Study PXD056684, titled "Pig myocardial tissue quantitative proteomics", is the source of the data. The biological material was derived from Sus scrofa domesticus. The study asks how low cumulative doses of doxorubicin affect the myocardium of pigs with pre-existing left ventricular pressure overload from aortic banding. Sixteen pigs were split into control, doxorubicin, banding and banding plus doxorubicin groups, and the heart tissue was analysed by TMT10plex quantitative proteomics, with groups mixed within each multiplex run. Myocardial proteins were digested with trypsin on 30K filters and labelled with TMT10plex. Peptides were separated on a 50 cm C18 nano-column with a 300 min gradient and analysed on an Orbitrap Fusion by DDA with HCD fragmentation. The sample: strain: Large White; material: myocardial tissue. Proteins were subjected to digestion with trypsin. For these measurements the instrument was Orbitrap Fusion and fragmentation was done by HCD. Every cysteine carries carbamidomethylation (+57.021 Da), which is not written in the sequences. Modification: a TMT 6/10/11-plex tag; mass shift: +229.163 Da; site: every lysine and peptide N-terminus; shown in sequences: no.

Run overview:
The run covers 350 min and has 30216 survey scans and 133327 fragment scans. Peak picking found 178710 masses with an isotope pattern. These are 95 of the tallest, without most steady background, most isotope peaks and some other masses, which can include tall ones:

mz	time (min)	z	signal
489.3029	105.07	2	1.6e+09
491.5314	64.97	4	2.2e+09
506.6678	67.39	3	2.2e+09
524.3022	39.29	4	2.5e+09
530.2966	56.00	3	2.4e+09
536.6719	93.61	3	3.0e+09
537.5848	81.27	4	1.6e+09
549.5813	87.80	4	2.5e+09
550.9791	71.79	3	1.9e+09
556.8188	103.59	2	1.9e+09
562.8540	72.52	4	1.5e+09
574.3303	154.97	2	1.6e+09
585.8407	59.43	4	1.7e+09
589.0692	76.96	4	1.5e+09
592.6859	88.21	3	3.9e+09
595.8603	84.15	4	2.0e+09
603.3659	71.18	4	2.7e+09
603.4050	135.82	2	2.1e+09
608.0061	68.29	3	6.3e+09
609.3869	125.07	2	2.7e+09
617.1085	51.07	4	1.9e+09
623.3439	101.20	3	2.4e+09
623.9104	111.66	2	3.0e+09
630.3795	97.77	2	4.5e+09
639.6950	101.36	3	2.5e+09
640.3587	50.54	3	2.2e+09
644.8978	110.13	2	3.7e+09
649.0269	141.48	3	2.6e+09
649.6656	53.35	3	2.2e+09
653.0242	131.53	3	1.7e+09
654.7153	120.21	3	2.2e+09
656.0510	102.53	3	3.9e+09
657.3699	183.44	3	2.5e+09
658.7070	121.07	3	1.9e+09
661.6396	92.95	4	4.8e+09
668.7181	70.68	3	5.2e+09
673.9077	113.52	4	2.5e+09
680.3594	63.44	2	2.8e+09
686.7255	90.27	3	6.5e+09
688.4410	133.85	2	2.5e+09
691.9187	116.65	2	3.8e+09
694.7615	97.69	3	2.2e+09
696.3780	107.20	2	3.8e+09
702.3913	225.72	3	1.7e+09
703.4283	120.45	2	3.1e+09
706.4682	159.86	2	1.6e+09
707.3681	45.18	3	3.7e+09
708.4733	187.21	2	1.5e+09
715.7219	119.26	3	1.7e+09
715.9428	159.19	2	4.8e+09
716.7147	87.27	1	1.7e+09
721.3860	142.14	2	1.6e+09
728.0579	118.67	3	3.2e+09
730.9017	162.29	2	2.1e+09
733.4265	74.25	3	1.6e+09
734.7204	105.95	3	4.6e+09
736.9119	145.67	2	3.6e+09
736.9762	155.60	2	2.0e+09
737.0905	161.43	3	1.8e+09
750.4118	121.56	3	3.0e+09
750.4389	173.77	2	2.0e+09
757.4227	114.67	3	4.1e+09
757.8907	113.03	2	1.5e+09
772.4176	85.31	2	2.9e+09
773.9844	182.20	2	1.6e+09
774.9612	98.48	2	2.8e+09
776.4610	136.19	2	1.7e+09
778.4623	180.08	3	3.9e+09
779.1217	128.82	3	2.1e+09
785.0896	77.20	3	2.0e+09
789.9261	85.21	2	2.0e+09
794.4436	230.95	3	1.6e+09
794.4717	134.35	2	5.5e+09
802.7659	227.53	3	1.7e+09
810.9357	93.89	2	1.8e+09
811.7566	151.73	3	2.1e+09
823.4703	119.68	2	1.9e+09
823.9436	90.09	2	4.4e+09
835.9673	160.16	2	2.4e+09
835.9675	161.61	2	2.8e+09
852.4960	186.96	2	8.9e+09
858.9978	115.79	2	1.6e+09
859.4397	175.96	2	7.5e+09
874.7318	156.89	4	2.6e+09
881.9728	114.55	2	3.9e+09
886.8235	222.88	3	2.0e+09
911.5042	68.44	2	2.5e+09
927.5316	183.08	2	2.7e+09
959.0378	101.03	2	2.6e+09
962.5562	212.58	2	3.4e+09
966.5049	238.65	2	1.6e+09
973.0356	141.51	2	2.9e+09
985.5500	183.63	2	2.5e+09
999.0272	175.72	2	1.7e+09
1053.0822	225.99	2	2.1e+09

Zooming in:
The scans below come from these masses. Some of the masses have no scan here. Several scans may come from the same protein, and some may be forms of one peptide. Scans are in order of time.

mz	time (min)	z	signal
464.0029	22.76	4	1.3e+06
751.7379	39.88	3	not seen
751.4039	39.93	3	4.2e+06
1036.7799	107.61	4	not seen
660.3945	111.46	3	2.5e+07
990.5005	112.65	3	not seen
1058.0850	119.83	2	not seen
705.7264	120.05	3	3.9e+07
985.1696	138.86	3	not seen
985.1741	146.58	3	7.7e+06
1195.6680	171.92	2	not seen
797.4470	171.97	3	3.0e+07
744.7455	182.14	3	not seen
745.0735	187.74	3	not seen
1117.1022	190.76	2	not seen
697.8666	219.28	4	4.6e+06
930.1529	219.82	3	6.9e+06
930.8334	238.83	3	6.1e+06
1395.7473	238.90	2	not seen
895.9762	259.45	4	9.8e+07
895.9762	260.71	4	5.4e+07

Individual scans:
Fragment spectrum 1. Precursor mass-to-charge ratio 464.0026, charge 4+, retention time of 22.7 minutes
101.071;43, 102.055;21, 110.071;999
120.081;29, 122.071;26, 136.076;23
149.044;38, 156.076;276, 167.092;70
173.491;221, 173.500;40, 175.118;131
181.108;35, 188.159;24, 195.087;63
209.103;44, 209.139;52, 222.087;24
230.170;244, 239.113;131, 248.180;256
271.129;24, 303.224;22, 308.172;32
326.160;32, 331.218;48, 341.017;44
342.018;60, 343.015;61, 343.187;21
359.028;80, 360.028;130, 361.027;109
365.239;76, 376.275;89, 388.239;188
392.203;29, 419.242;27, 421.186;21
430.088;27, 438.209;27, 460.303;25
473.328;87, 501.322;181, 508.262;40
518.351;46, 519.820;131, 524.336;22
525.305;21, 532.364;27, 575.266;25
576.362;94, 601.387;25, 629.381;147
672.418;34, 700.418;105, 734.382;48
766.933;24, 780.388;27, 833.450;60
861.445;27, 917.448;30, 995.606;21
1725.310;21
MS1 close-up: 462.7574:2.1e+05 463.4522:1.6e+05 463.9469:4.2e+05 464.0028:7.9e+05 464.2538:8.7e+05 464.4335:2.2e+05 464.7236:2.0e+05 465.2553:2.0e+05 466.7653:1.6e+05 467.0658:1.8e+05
Annotation:
  156.076 y1 +H
  575.266 y6
  917.448 y8 +WR
  508.262 y14+++
  331.218 b1 +T
  388.239 b2 +G
  501.322 b3 +L
  629.381 b4 +Q
  700.418 b5 +A
  419.242 b6++ +H
  303.224 a1
  473.328 a3
  601.387 a4
  167.092 int. GH-CO
  181.108 int. AH-CO
  195.087 int. GH
  209.103 int. AH
  308.172 int. AHV
  343.187 int. WR
  101.071 imm(Q)
  110.071 imm(H)
  230.170 whole tag
First choice: TGLQAHVWRPGAGHH 99%
From: Synaptopodin 2-like protein (A0A480SCG7)

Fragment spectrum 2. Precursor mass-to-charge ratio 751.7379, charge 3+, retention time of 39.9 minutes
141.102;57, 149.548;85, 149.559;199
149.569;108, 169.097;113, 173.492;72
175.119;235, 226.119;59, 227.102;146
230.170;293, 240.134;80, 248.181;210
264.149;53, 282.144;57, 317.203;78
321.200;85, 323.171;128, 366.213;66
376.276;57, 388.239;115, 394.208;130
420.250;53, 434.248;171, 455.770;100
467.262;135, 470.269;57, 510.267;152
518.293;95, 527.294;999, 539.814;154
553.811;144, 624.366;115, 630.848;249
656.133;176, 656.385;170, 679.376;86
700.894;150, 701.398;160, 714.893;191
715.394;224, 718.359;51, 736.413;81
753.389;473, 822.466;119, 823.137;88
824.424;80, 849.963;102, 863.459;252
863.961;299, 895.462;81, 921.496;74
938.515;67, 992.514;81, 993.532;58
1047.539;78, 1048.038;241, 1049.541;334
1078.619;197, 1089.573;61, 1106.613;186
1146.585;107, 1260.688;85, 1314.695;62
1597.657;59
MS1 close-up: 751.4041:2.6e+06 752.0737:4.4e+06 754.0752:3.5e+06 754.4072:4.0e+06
Annotation:
  175.119 y1 +R
  527.294 y5
  264.149 y5++
  753.389 y7 +PE
  824.424 y8 +A
  895.462 y9 +A
  992.514 y10 +P
  1049.541 y11 +G
  1146.585 y12 +P
  317.203 b1 +S
  388.239 b2 +A
  321.200 b4++ +PR
  434.248 b6++ +PE
  518.293 b8++ +AP
  1106.613 b9 +A
  553.811 b9++
  1260.688 b11 +PG
  630.848 b11++
  679.376 b12++ +P
  714.893 b13++ +A
  863.459 b16++ +APE
  510.267 y5-NH3
  624.366 b4-NH3
  921.496 b7-NH3
  1078.619 a9
  141.102 int. AP-CO
  169.097 int. AP
  226.119 int. APG
  227.102 int. PE
  240.134 int. APA
  282.144 int. PPS
  323.171 int. PAPG
  394.208 int. PGPAA
  230.170 whole tag
  715.394 b13++ isotope
  863.961 b16++ isotope
First choice: SAPRPEAPAPGPAAPEPPSAR selected as M+1 99%
From: Synaptopodin 2-like protein (A0A480SCG7)

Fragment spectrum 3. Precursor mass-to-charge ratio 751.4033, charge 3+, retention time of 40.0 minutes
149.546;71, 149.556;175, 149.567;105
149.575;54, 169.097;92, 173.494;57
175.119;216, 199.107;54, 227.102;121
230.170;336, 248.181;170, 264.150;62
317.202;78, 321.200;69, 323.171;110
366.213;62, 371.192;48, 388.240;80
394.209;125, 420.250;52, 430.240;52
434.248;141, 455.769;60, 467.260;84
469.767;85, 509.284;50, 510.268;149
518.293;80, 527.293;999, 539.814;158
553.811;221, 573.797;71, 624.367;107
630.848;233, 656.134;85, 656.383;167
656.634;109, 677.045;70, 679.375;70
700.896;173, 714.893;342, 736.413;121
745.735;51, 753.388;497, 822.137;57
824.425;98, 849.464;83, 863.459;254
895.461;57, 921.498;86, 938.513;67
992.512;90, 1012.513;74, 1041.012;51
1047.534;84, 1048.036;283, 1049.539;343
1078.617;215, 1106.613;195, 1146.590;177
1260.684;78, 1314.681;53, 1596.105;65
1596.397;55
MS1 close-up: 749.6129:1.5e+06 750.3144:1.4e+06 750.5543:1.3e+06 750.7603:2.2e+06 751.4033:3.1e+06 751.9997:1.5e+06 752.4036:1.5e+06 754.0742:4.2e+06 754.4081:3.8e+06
Annotation:
  175.119 y1 +R
  430.240 y4 +PSA
  527.293 y5 +P
  264.150 y5++
  753.388 y7 +PE
  824.425 y8 +A
  895.461 y9 +A
  992.512 y10 +P
  1049.539 y11 +G
  1146.590 y12 +P
  573.797 y12++
  1314.681 y14 +PA
  317.202 b1 +S
  388.240 b2 +A
  321.200 b4++ +PR
  434.248 b6++ +PE
  469.767 b7++ +A
  518.293 b8++ +P
  1106.613 b9 +A
  553.811 b9++
  1260.684 b11 +PG
  630.848 b11++
  679.375 b12++ +P
  714.893 b13++ +A
  863.459 b16++ +APE
  509.284 y5-H2O
  510.268 y5-NH3
  624.367 b4-NH3
  921.498 b7-NH3
  1078.617 a9
  745.735 prec-NH3+++
  169.097 int. AP
  199.107 int. PE-CO
  227.102 int. PE
  323.171 int. PAPG
  394.209 int. PGPAA
  230.170 whole tag
First choice: SAPRPEAPAPGPAAPEPPSAR 99%
From: Synaptopodin 2-like protein (A0A480SCG7)

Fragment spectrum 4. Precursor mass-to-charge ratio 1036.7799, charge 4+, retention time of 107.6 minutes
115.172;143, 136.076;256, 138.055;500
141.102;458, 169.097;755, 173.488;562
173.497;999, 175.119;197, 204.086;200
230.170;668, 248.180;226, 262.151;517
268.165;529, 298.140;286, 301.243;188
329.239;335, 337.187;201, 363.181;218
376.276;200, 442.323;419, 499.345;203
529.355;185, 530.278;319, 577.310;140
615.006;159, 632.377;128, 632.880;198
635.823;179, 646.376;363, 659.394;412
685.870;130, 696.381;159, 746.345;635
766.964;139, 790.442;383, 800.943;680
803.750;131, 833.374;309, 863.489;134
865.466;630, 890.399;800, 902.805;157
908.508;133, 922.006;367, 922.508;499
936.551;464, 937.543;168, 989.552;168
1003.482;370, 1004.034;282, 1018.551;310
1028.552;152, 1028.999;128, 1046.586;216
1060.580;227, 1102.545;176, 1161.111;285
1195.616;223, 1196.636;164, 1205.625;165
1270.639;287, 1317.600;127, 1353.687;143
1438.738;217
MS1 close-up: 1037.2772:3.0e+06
Annotation:
  175.119 y1 +R
  262.151 y2 +S
  746.345 y7
  833.374 y8 +S
  890.399 y9 +G
  1003.482 y10 +L
  1102.545 y11 +V
  1270.639 y13 +PA
  635.823 y13++
  1438.738 y15 +PA
  646.376 b11++
  800.943 b14++ +PPD
  865.466 b15++ +E
  577.310 b15+++
  922.006 b16++ +I
  615.006 b16+++
  1161.111 b20++
  1195.616 b21-H2O++
  268.165 int. PAV
  298.140 int. PAE
  337.187 int. PAPA
  136.076 imm(Y)
  230.170 whole tag
  922.508 b16++ isotope
First choice: RGPTRPTAPGAPPDEIYLSDSPAEPAPAVLGSPSQGDSR selected as M+1 90%
From: Synaptopodin 2-like protein (A0A480SCG7)

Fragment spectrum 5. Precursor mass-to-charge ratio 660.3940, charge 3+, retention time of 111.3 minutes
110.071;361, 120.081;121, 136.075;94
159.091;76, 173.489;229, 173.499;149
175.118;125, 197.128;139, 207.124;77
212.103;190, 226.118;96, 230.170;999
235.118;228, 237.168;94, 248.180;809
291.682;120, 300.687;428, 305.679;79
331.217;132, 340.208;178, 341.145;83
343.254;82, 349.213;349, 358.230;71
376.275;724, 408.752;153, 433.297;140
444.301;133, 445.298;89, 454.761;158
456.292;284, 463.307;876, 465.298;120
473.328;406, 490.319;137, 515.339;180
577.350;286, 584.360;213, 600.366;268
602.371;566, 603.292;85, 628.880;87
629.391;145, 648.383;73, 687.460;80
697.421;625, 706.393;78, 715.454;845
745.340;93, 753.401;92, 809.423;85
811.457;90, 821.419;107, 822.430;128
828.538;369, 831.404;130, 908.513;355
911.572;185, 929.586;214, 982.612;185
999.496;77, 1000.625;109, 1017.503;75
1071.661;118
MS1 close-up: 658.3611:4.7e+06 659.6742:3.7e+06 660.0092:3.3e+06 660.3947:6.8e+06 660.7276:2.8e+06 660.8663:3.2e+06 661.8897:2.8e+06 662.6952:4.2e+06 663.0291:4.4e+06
Annotation:
  376.275 y1 +K
  463.307 y2 +S
  600.366 y3 +H
  300.687 y3++
  697.421 y4 +P
  349.213 y4++
  811.457 y5 +N
  908.513 y6 +P
  454.761 y6++
  331.217 b1 +T
  444.301 b2 +I
  515.339 b3 +A
  602.371 b4 +S
  715.454 b5 +L
  828.538 b6 +L
  929.586 b7 +T
  1000.625 b8 +A
  1071.661 b9 +A
  445.298 y2-H2O
  291.682 y3-H2O++
  340.208 y4-H2O++
  584.360 b4-H2O
  911.572 b7-H2O
  982.612 b8-H2O
  687.460 a5
  207.124 int. PH-CO
  212.103 int. PN
  235.118 int. PH
  110.071 imm(H)
  230.170 whole tag
First choice: TIASLLTAAPNPHSK 99%
From: Synaptopodin 2-like protein (A0A480SCG7)

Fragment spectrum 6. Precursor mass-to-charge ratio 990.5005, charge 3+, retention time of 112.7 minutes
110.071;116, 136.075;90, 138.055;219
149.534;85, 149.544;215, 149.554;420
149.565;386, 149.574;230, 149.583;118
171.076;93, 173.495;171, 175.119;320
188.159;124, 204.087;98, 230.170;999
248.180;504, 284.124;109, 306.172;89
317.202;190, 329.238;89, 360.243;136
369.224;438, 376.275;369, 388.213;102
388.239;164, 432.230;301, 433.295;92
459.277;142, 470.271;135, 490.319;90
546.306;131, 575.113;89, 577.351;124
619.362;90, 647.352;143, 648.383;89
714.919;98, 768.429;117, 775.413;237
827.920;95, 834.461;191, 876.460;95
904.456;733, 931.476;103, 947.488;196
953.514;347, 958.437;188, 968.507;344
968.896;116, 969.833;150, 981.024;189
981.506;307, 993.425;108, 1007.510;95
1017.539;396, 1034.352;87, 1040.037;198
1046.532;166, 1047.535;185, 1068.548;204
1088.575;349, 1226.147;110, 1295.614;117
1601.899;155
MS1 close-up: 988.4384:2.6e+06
Annotation:
  175.119 y1 +R
  369.224 y3 +PP
  470.271 y4 +T
  768.429 y7 +GLQ
  953.514 y9 +GQ
  1068.548 y10 +N(+0.98)
  827.920 y16++
  459.277 b3 +AAS
  546.306 b4 +S
  647.352 b5 +T
  775.413 b6 +Q
  904.456 b7 +E
  1017.539 b8 +L
  1088.575 b9 +A
  619.362 a5
  876.460 a7
  284.124 int. PEG
  230.170 whole tag
First choice: AASSTQELAPEGPATM(+15.99)LN(+0.98)GQGLQTPPR selected as M+1 90%
From: Synaptopodin 2-like protein (A0A480SCG7)

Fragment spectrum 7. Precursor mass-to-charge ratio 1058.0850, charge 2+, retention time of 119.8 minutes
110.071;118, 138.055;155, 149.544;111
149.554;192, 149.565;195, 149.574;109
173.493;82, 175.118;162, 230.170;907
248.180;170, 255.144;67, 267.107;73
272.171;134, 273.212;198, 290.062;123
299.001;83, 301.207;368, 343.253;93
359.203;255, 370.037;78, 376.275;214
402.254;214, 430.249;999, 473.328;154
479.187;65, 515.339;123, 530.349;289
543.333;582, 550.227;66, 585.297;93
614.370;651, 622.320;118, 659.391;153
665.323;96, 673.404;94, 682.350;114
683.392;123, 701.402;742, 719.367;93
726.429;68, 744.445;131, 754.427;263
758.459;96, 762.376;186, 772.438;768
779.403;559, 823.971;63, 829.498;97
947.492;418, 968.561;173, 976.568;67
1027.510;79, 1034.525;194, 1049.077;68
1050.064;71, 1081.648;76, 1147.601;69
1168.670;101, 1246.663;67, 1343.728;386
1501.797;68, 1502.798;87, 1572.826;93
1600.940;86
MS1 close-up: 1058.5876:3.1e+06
Annotation:
  175.118 y1 +R
  272.171 y2 +P
  359.203 y3 +S
  585.297 y5 +PE
  682.350 y6 +P
  779.403 y7 +P
  947.492 y9 +PA
  1034.525 y10 +S
  1147.601 y11 +L
  1343.728 y13 +PV
  1501.797 y15 +SA
  1572.826 y16 +A
  301.207 b1 +A
  430.249 b2 +E
  543.333 b3 +L
  614.370 b4 +A
  701.402 b5 +S
  772.438 b6 +A
  968.561 b8 +PV
  1081.648 b9 +L
  1168.670 b10 +S
  255.144 y2-NH3
  665.323 y6-NH3
  762.376 y7-NH3
  683.392 b5-H2O
  754.427 b6-H2O
  273.212 a1
  402.254 a2
  515.339 a3
  673.404 a5
  744.445 a6
  1049.077 prec-H2O++
  230.170 whole tag
  1502.798 y15 isotope
First choice: AELASAPVLSPAPPPESPR 99%
From: Synaptopodin 2-like protein (A0A480SCG7)

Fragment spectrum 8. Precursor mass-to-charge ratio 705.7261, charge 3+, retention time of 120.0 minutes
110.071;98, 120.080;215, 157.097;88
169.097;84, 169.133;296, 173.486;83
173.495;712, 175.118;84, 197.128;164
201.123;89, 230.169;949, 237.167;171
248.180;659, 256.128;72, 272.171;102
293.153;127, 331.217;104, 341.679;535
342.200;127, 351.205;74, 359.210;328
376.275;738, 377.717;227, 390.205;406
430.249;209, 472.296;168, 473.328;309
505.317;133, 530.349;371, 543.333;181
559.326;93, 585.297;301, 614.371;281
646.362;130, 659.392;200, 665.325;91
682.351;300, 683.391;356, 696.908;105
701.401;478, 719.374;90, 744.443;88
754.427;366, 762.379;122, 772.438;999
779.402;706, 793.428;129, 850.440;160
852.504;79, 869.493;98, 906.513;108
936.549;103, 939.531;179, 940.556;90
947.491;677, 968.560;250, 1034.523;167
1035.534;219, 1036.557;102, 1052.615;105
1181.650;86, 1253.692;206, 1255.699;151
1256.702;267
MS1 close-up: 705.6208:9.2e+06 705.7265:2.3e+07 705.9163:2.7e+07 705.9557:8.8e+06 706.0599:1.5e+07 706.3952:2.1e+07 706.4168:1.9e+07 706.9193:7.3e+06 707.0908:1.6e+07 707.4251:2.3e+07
Same neutral mass as scan 7, in a different charge state and at about the same time. The peaks in common include that scan's b8, y1, y2, y5, y6, y7, y9 and y10.
Annotation:
  175.118 y1 +R
  272.171 y2 +P
  585.297 y5 +PES
  293.153 y5++
  682.351 y6 +P
  341.679 y6++
  779.402 y7 +P
  390.205 y7++
  850.440 y8 +A
  947.491 y9 +P
  1034.523 y10 +S
  430.249 b2 +AE
  543.333 b3 +L
  614.371 b4 +A
  701.401 b5 +S
  772.438 b6 +A
  869.493 b7 +P
  968.560 b8 +V
  665.325 y6-NH3
  762.379 y7-NH3
  683.391 b5-H2O
  754.427 b6-H2O
  744.443 a6
  169.097 int. AP
  169.133 int. PV-CO
  197.128 int. PV
  201.123 int. LS
  256.128 int. SAP
  230.169 whole tag
First choice: AELASAPVLSPAPPPESPR 99%
From: Synaptopodin 2-like protein (A0A480SCG7)
Looks chimeric with: ELSSFIEK, charge 2, m/z 705.92; its peaks: y1 376.275, b2 472.296, y2 505.317, b3 559.326, b4 646.362, b5 793.428, y5 852.504, b6 906.513, y6 939.531, y7 1052.615

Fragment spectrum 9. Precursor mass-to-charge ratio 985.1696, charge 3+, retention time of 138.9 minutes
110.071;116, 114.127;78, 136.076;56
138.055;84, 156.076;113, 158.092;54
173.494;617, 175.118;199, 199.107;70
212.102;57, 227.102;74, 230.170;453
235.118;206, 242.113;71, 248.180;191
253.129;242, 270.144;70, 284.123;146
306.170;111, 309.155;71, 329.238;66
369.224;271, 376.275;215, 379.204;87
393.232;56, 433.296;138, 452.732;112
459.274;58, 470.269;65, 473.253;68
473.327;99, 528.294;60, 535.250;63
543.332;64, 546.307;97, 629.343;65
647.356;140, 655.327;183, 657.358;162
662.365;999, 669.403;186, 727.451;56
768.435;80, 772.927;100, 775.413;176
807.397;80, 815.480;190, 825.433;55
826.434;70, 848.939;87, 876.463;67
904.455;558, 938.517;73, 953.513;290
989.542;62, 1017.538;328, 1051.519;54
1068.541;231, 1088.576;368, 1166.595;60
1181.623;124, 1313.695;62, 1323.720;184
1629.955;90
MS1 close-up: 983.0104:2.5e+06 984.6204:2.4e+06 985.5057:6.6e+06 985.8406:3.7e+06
Annotation:
  175.118 y1 +R
  369.224 y3 +PP
  470.269 y4 +T
  768.435 y7 +GLQ
  953.513 y9 +GQ
  1068.541 y10 +N(+0.98)
  1181.623 y11 +L
  459.274 b3 +AAS
  546.307 b4 +S
  647.356 b5 +T
  775.413 b6 +Q
  904.455 b7 +E
  1017.538 b8 +L
  1088.576 b9 +A
  158.092 y1-NH3
  1051.519 y10-NH3
  528.294 b4-H2O
  629.343 b5-H2O
  876.463 a7
  989.542 a8
  270.144 int. PAT
  284.123 int. PEG
  230.170 whole tag
First choice: AASSTQELAPEGPATMLN(+0.98)GQGLQTPPR selected as M+1 90%
From: Synaptopodin 2-like protein (A0A480SCG7)

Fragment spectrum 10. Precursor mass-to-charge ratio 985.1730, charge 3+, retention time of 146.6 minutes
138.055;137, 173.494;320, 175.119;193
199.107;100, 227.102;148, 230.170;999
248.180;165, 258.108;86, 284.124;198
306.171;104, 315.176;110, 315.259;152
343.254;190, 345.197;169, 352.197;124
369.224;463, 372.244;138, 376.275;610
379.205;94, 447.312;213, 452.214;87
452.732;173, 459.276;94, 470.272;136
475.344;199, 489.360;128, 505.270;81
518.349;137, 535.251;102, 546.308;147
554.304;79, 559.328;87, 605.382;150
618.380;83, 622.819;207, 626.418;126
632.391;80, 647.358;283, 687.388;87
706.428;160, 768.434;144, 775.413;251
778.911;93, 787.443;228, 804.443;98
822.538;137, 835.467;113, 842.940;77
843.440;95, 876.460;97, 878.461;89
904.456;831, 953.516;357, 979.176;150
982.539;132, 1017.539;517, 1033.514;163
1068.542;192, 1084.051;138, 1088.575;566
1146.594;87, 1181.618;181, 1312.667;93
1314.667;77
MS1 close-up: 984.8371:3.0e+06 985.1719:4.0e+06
Annotation:
  175.119 y1 +R
  369.224 y3 +PP
  470.272 y4 +T
  768.434 y7 +GLQ
  953.516 y9 +GQ
  1068.542 y10 +N(+0.98)
  1181.618 y11 +L
  1312.667 y12 +M
  372.244 b2 +AA
  459.276 b3 +S
  546.308 b4 +S
  647.358 b5 +T
  775.413 b6 +Q
  904.456 b7 +E
  1017.539 b8 +L
  1088.575 b9 +A
  1314.667 b11 +PE
  352.197 y3-NH3
  876.460 a7
  199.107 int. TP
  227.102 int. PE
  258.108 int. QE
  284.124 int. PEG
  452.214 int. PEGPA
  230.170 whole tag
First choice: AASSTQELAPEGPATMLN(+0.98)GQGLQTPPR selected as M+1 90%
From: Synaptopodin 2-like protein (A0A480SCG7)

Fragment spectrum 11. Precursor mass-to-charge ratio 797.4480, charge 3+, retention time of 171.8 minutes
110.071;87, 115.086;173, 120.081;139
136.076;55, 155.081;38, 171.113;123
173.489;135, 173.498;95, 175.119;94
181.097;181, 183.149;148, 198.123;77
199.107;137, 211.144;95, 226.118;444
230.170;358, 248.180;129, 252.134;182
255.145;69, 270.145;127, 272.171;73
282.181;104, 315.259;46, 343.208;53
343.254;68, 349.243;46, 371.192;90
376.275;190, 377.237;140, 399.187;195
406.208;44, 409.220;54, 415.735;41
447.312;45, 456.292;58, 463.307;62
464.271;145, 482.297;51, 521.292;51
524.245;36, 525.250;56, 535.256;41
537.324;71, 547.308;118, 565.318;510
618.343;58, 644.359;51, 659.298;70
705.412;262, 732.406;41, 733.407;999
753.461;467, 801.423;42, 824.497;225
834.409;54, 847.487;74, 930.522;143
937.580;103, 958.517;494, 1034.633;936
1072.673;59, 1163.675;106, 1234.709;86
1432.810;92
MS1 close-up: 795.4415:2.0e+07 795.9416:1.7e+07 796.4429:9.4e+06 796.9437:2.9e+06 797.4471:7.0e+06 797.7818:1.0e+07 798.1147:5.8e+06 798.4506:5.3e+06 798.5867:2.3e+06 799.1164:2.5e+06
Annotation:
  175.119 y1 +R
  272.171 y2 +P
  343.208 y3 +A
  456.292 y4 +L
  753.461 y7 +PTV
  824.497 y8 +A
  937.580 y9 +L
  1034.633 y10 +P
  1163.675 y11 +E
  1234.709 y12 +A
  1432.810 y14 +PT
  377.237 b1 +F
  464.271 b2 +S
  565.318 b3 +T
  733.407 b5 +PA
  958.517 b7 +PQ
  255.145 y2-NH3
  547.308 b3-H2O
  644.359 b4-H2O
  349.243 a1
  537.324 a3
  705.412 a5
  930.522 a7
  171.113 int. TP-CO
  181.097 int. TP-H2O
  183.149 int. PL-CO
  198.123 int. PQ-CO
  199.107 int. TP
  211.144 int. PL
  226.118 int. PQ
  252.134 int. TPA-H2O
  270.145 int. TPA
  282.181 int. PLA
  399.187 int. PTAE
  482.297 int. PTVLA
  120.081 imm(F)
  230.170 whole tag
First choice: FSTPAPQPTAEPLAPTVLAPR 99%
From: Synaptopodin 2-like protein (A0A480SCG7)

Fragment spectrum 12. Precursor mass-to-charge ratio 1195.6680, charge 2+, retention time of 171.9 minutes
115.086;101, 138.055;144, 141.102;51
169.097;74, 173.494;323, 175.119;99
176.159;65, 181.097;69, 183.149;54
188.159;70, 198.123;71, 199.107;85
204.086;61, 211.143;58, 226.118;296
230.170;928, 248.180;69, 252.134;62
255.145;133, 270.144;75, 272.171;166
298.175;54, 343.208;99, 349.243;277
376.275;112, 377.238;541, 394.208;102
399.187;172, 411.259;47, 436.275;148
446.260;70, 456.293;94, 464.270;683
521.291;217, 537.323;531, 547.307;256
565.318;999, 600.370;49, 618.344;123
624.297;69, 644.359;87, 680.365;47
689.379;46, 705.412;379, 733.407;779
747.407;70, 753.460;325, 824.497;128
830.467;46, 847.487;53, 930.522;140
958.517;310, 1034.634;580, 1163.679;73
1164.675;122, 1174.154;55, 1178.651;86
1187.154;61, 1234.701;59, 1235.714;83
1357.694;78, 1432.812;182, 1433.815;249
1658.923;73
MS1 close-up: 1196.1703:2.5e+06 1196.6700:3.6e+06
Same neutral mass as scan 11, in a different charge state and at about the same time. The peaks in common include scan 11's y2, y3, y4, y7, y8, y10, y11 and y14.
Annotation:
  175.119 y1 +R
  272.171 y2 +P
  343.208 y3 +A
  456.293 y4 +L
  753.460 y7 +PTV
  824.497 y8 +A
  1034.634 y10 +PL
  1163.679 y11 +E
  1432.812 y14 +PTA
  377.238 b1 +F
  464.270 b2 +S
  565.318 b3 +T
  733.407 b5 +PA
  830.467 b6 +P
  958.517 b7 +Q
  255.145 y2-NH3
  446.260 b2-H2O
  547.307 b3-H2O
  644.359 b4-H2O
  349.243 a1
  436.275 a2
  537.323 a3
  705.412 a5
  930.522 a7
  1187.154 prec-NH3++
  141.102 int. PA-CO
  169.097 int. PA
  181.097 int. TP-H2O
  183.149 int. PL-CO
  198.123 int. PQ-CO
  199.107 int. TP
  211.143 int. PL
  226.118 int. PQ
  252.134 int. TPA-H2O
  270.144 int. TPA
  298.175 int. PTV
  394.208 int. PAPQ
  399.187 int. PTAE
  411.259 int. PTVL
  624.297 int. PQPTAE
  230.170 whole tag
  1433.815 y14 isotope
First choice: FSTPAPQPTAEPLAPTVLAPR 99%
From: Synaptopodin 2-like protein (A0A480SCG7)

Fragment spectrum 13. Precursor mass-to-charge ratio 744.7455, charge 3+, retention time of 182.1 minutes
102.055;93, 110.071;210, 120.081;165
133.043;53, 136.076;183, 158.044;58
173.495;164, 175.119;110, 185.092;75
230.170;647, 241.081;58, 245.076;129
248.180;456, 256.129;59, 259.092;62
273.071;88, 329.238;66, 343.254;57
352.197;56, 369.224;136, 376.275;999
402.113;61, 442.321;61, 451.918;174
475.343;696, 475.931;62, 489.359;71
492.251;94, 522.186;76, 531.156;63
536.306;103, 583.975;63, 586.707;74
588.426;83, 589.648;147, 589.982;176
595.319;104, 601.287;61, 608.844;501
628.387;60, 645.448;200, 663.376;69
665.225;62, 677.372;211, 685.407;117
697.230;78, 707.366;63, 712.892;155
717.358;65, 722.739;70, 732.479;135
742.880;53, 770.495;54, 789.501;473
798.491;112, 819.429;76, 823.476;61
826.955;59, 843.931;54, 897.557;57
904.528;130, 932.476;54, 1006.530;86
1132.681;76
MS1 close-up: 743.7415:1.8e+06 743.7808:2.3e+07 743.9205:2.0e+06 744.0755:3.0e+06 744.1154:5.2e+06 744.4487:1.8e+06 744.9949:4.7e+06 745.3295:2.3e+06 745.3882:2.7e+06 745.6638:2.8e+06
Annotation:
  175.119 y1 +R
  369.224 y3 +PP
  595.319 y5 +PE
  1006.530 y10
  628.387 b4
  685.407 b5 +G
  798.491 b6 +L
  897.557 b7 +V
  352.197 y3-NH3
  770.495 a6
  102.055 imm(E)
  230.170 whole tag
First choice: GLLDGLVNGASPSAGVPEPPR 90%
From: Synaptopodin 2-like protein (A0A480SCG7)

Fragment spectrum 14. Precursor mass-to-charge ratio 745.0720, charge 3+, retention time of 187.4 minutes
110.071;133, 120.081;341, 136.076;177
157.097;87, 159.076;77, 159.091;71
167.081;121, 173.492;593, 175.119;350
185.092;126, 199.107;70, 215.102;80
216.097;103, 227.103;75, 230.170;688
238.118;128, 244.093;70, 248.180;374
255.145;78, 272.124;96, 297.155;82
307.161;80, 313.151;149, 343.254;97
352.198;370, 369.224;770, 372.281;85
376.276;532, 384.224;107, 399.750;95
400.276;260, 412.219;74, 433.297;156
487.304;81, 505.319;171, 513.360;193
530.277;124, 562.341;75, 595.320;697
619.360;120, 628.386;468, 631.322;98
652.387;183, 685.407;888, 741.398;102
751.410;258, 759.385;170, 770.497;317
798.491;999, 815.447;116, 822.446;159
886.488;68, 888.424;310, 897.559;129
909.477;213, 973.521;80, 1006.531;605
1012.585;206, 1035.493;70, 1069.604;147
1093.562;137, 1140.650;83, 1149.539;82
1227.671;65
Against scan 13, the neutral mass is about 0.98 Da heavier. Recurring here: scan 13's b4, b5, b6, b7, y1, y3, y5 and y10.
Annotation:
  175.119 y1 +R
  369.224 y3 +PP
  595.320 y5 +PE
  751.410 y7 +GV
  822.446 y8 +A
  909.477 y9 +S
  1006.531 y10 +P
  1093.562 y11 +S
  400.276 b2 +GL
  513.360 b3 +L
  628.386 b4 +D
  685.407 b5 +G
  798.491 b6 +L
  897.559 b7 +V
  1012.585 b8 +N(+0.98)
  1069.604 b9 +G
  1140.650 b10 +A
  1227.671 b11 +S
  255.145 y2-NH3
  352.198 y3-NH3
  372.281 a2
  770.497 a6
  157.097 int. GV
  159.076 int. AS
  167.081 int. SP-H2O
  185.092 int. SP
  199.107 int. PE-CO
  215.102 int. VN(+0.98)
  216.097 int. GAS
  227.103 int. PE
  244.093 int. N(+0.98)GA
  272.124 int. VN(+0.98)G
  313.151 int. GASP
  412.219 int. PSAGV
  230.170 whole tag
First choice: GLLDGLVN(+0.98)GASPSAGVPEPPR 99%
From: Synaptopodin 2-like protein (A0A480SCG7)

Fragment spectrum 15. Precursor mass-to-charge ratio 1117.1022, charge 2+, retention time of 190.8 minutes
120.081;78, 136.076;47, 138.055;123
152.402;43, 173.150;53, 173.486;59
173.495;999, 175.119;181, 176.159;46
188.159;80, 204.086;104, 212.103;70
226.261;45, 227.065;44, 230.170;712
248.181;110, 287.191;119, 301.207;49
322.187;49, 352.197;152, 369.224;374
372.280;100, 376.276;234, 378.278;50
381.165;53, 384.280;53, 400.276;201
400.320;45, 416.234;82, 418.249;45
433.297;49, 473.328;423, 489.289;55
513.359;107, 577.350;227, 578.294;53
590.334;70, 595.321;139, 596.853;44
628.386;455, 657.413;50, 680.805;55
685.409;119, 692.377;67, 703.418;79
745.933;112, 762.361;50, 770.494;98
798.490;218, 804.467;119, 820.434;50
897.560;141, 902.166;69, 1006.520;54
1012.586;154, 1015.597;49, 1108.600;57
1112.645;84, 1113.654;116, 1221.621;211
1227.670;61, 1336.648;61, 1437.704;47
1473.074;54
Same neutral mass as scan 14, at another charge, but 3 min later. Shared peaks include scan 14's b5, b6, b7, b8, b11, y1, y3 and y5.
Annotation:
  175.119 y1 +R
  369.224 y3 +PP
  595.321 y5 +PE
  1221.621 y13
  1336.648 y14 +N(+0.98)
  287.191 b1 +G
  400.276 b2 +L
  513.359 b3 +L
  628.386 b4 +D
  685.409 b5 +G
  798.490 b6 +L
  897.560 b7 +V
  1012.586 b8 +N(+0.98)
  1227.670 b11 +GAS
  352.197 y3-NH3
  578.294 y5-NH3
  372.280 a2
  657.413 a5
  770.494 a6
  1108.600 prec-NH3++
  230.170 whole tag
First choice: GLLDGLVN(+0.98)GASPSAGVPEPPR 99%
From: Synaptopodin 2-like protein (A0A480SCG7)

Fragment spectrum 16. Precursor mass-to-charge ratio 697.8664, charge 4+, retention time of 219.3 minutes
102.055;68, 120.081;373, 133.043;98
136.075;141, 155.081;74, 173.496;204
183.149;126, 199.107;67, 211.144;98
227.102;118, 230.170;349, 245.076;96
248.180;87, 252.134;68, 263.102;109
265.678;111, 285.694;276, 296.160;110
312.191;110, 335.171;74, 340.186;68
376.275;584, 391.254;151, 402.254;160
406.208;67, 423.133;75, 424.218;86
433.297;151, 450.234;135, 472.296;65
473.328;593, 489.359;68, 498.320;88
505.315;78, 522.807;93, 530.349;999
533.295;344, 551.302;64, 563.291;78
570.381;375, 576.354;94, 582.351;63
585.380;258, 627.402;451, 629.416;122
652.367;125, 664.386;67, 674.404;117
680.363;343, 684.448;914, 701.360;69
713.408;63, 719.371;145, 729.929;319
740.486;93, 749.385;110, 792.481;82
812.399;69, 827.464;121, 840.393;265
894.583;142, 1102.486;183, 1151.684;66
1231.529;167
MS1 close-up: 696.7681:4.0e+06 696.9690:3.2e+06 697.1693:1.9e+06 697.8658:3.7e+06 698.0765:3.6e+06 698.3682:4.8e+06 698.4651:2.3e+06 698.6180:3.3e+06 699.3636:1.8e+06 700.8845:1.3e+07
Annotation:
  376.275 y1 +K
  473.328 y2 +P
  570.381 y3 +P
  285.694 y3++
  627.402 y4 +G
  740.486 y5 +L
  505.315 y8++ +PTA
  582.351 y10++ +PG
  729.929 y13++ +PPT
  402.254 b2 +TA
  533.295 b3 +M
  680.363 b4 +F
  840.393 b5 +C
  1102.486 b7 +FD
  1231.529 b8 +E
  652.367 a4
  812.399 a5
  155.081 int. PG
  199.107 int. PT
  245.076 int. DE
  252.134 int. PGP
  263.102 int. FD
  296.160 int. PPT
  423.133 int. CFD
  424.218 int. PGPTA
  450.234 int. PPTPG
  102.055 imm(E)
  120.081 imm(F)
  133.043 imm(C(cam))
  230.170 whole tag
First choice: TAMFCFDEVPPTPGPTALGPPK 99%
From: Synaptopodin 2-like protein (A0A480SCG7)
Looks chimeric with: ELLVPLTSSMYVPGK, charge 3, m/z 698.08; its peaks: y2 433.297, b2 472.296, y3 530.349, b3 585.380, y4 629.416, b4 684.448, y5 792.481, b6 894.583

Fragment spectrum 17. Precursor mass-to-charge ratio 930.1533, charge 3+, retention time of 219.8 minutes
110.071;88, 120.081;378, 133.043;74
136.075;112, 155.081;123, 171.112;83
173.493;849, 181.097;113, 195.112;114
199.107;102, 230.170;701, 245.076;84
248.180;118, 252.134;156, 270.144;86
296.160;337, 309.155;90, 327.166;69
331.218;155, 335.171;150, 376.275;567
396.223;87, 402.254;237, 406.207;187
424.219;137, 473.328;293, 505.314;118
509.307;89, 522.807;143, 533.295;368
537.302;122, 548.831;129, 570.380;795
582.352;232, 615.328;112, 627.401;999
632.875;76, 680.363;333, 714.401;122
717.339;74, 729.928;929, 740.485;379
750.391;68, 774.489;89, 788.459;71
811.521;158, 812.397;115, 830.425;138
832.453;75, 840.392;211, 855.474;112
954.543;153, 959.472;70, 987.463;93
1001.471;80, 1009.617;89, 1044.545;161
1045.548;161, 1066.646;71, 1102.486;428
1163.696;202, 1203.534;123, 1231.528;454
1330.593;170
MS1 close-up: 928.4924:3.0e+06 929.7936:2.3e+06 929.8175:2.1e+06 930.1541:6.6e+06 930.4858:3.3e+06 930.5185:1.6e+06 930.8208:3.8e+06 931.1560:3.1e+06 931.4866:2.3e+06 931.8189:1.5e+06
Same neutral mass as scan 16, at another charge. The peaks in common include that scan's y1, y2, y3, y4, y5, y8++, y10++ and y13++.
Annotation:
  376.275 y1 +K
  473.328 y2 +P
  570.380 y3 +P
  627.401 y4 +G
  740.485 y5 +L
  811.521 y6 +A
  1009.617 y8 +PT
  505.314 y8++
  1066.646 y9 +G
  1163.696 y10 +P
  582.352 y10++
  632.875 y11++ +T
  729.928 y13++ +PP
  331.218 b1 +T
  402.254 b2 +A
  533.295 b3 +M
  680.363 b4 +F
  840.392 b5 +C
  987.463 b6 +F
  1102.486 b7 +D
  1231.528 b8 +E
  1330.593 b9 +V
  812.397 a5
  959.472 a6
  1203.534 a8
  155.081 int. PG
  171.112 int. LG
  181.097 int. PT-H2O
  195.112 int. PP
  199.107 int. PT
  245.076 int. DE
  252.134 int. PGP
  270.144 int. PTA
  296.160 int. PPT
  327.166 int. GPTA
  424.219 int. PGPTA
  537.302 int. PGPTAL
  120.081 imm(F)
  133.043 imm(C(cam))
  230.170 whole tag
First choice: TAMFCFDEVPPTPGPTALGPPK 99%
From: Synaptopodin 2-like protein (A0A480SCG7)

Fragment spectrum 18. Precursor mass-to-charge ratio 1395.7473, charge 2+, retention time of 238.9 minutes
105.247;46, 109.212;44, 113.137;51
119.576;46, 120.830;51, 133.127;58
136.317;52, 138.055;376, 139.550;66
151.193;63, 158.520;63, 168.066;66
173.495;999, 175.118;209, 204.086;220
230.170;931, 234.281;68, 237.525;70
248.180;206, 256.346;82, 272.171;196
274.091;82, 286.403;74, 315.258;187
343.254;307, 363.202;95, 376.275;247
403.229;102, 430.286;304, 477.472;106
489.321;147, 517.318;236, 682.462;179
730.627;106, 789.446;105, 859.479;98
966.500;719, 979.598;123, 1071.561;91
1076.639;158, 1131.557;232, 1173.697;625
Annotation:
  175.118 y1 +R
  272.171 y2 +P
  682.462 y6
  979.598 y9 +PAE
  1076.639 y10 +P
  1173.697 y11 +P
  343.254 b1 +L
  430.286 b2 +S
  517.318 b3 +S
  1131.557 b8
  315.258 a1
  489.321 a3
  363.202 int. PPPA
  230.170 whole tag
First choice: LSSPSWEDGSTLQPPPAEALLLPR 90%
From: Synaptopodin 2-like protein (A0A480SCG7)

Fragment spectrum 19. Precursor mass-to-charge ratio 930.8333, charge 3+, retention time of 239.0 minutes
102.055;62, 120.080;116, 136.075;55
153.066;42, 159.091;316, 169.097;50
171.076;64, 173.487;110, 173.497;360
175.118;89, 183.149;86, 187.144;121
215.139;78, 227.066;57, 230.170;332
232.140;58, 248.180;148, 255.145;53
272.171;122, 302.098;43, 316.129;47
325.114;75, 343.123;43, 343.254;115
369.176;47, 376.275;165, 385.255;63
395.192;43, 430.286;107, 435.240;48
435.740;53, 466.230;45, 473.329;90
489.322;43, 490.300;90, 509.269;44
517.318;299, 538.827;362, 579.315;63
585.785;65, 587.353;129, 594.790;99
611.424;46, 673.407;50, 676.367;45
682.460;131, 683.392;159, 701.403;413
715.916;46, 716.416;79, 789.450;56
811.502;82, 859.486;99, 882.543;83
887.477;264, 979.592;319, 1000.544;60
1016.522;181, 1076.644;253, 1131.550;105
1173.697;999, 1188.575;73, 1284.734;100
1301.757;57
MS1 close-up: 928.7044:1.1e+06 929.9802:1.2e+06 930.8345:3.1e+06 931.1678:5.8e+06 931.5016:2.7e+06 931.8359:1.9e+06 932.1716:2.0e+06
The same neutral mass as scan 18, at another charge and at about the same time. The peaks in common include that scan's b3, b8, y1, y2, y6, y9, y10 and y11.
Annotation:
  175.118 y1 +R
  272.171 y2 +P
  385.255 y3 +L
  611.424 y5 +LL
  682.460 y6 +A
  811.502 y7 +E
  882.543 y8 +A
  979.592 y9 +P
  490.300 y9++
  1076.644 y10 +P
  538.827 y10++
  1173.697 y11 +P
  587.353 y11++
  1301.757 y12 +Q
  343.254 b1 +L
  430.286 b2 +S
  517.318 b3 +S
  701.403 b5 +PS
  887.477 b6 +W
  1016.522 b7 +E
  1131.550 b8 +D
  1188.575 b9 +G
  255.145 y2-NH3
  1284.734 y12-NH3
  683.392 b5-H2O
  489.322 a3
  673.407 a5
  859.486 a6
  169.097 int. PA
  187.144 int. TL-CO
  215.139 int. TL
  302.098 int. EDG
  316.129 int. WE
  369.176 int. PAEA
  395.192 int. PPAE
  466.230 int. PPAEA
  579.315 int. PPAEAL
  102.055 imm(E)
  159.091 imm(W)
  230.170 whole tag
First choice: LSSPSWEDGSTLQPPPAEALLLPR 99%
From: Synaptopodin 2-like protein (A0A480SCG7)

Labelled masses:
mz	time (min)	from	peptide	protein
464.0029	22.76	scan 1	TGLQAHVWRPGAGHH	Synaptopodin 2-like protein (A0A480SCG7)
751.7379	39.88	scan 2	SAPRPEAPAPGPAAPEPPSAR selected as M+1	Synaptopodin 2-like protein (A0A480SCG7)
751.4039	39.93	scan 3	SAPRPEAPAPGPAAPEPPSAR	Synaptopodin 2-like protein (A0A480SCG7)
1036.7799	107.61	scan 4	RGPTRPTAPGAPPDEIYLSDSPAEPAPAVLGSPSQGDSR selected as M+1	Synaptopodin 2-like protein (A0A480SCG7)
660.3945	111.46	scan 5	TIASLLTAAPNPHSK	Synaptopodin 2-like protein (A0A480SCG7)
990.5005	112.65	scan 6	AASSTQELAPEGPATM(+15.99)LN(+0.98)GQGLQTPPR selected as M+1	Synaptopodin 2-like protein (A0A480SCG7)
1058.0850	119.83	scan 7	AELASAPVLSPAPPPESPR	Synaptopodin 2-like protein (A0A480SCG7)
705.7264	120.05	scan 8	AELASAPVLSPAPPPESPR	Synaptopodin 2-like protein (A0A480SCG7)
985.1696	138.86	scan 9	AASSTQELAPEGPATMLN(+0.98)GQGLQTPPR selected as M+1	Synaptopodin 2-like protein (A0A480SCG7)
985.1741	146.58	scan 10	AASSTQELAPEGPATMLN(+0.98)GQGLQTPPR selected as M+1	Synaptopodin 2-like protein (A0A480SCG7)
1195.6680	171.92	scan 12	FSTPAPQPTAEPLAPTVLAPR	Synaptopodin 2-like protein (A0A480SCG7)
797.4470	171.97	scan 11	FSTPAPQPTAEPLAPTVLAPR	Synaptopodin 2-like protein (A0A480SCG7)
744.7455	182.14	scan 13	GLLDGLVNGASPSAGVPEPPR	Synaptopodin 2-like protein (A0A480SCG7)
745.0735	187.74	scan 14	GLLDGLVN(+0.98)GASPSAGVPEPPR	Synaptopodin 2-like protein (A0A480SCG7)
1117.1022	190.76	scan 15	GLLDGLVN(+0.98)GASPSAGVPEPPR	Synaptopodin 2-like protein (A0A480SCG7)
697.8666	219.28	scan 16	TAMFCFDEVPPTPGPTALGPPK	Synaptopodin 2-like protein (A0A480SCG7)
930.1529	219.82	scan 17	TAMFCFDEVPPTPGPTALGPPK	Synaptopodin 2-like protein (A0A480SCG7)
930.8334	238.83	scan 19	LSSPSWEDGSTLQPPPAEALLLPR	Synaptopodin 2-like protein (A0A480SCG7)
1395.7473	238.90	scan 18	LSSPSWEDGSTLQPPPAEALLLPR	Synaptopodin 2-like protein (A0A480SCG7)
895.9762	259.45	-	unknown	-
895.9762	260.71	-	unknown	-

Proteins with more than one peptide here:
- Scans 1, 2, 3, 4, 5, 6, 7, 8, 9, 10, 11, 12, 13, 14, 15, 16, 17, 18 and 19: 10 peptides of Synaptopodin 2-like protein (A0A480SCG7). These scans cover residues 160-222, 279-293, 398-424, 591-611, 734-754, 860-881, 891-911, 923-941 and 964-978 of its 978 residues.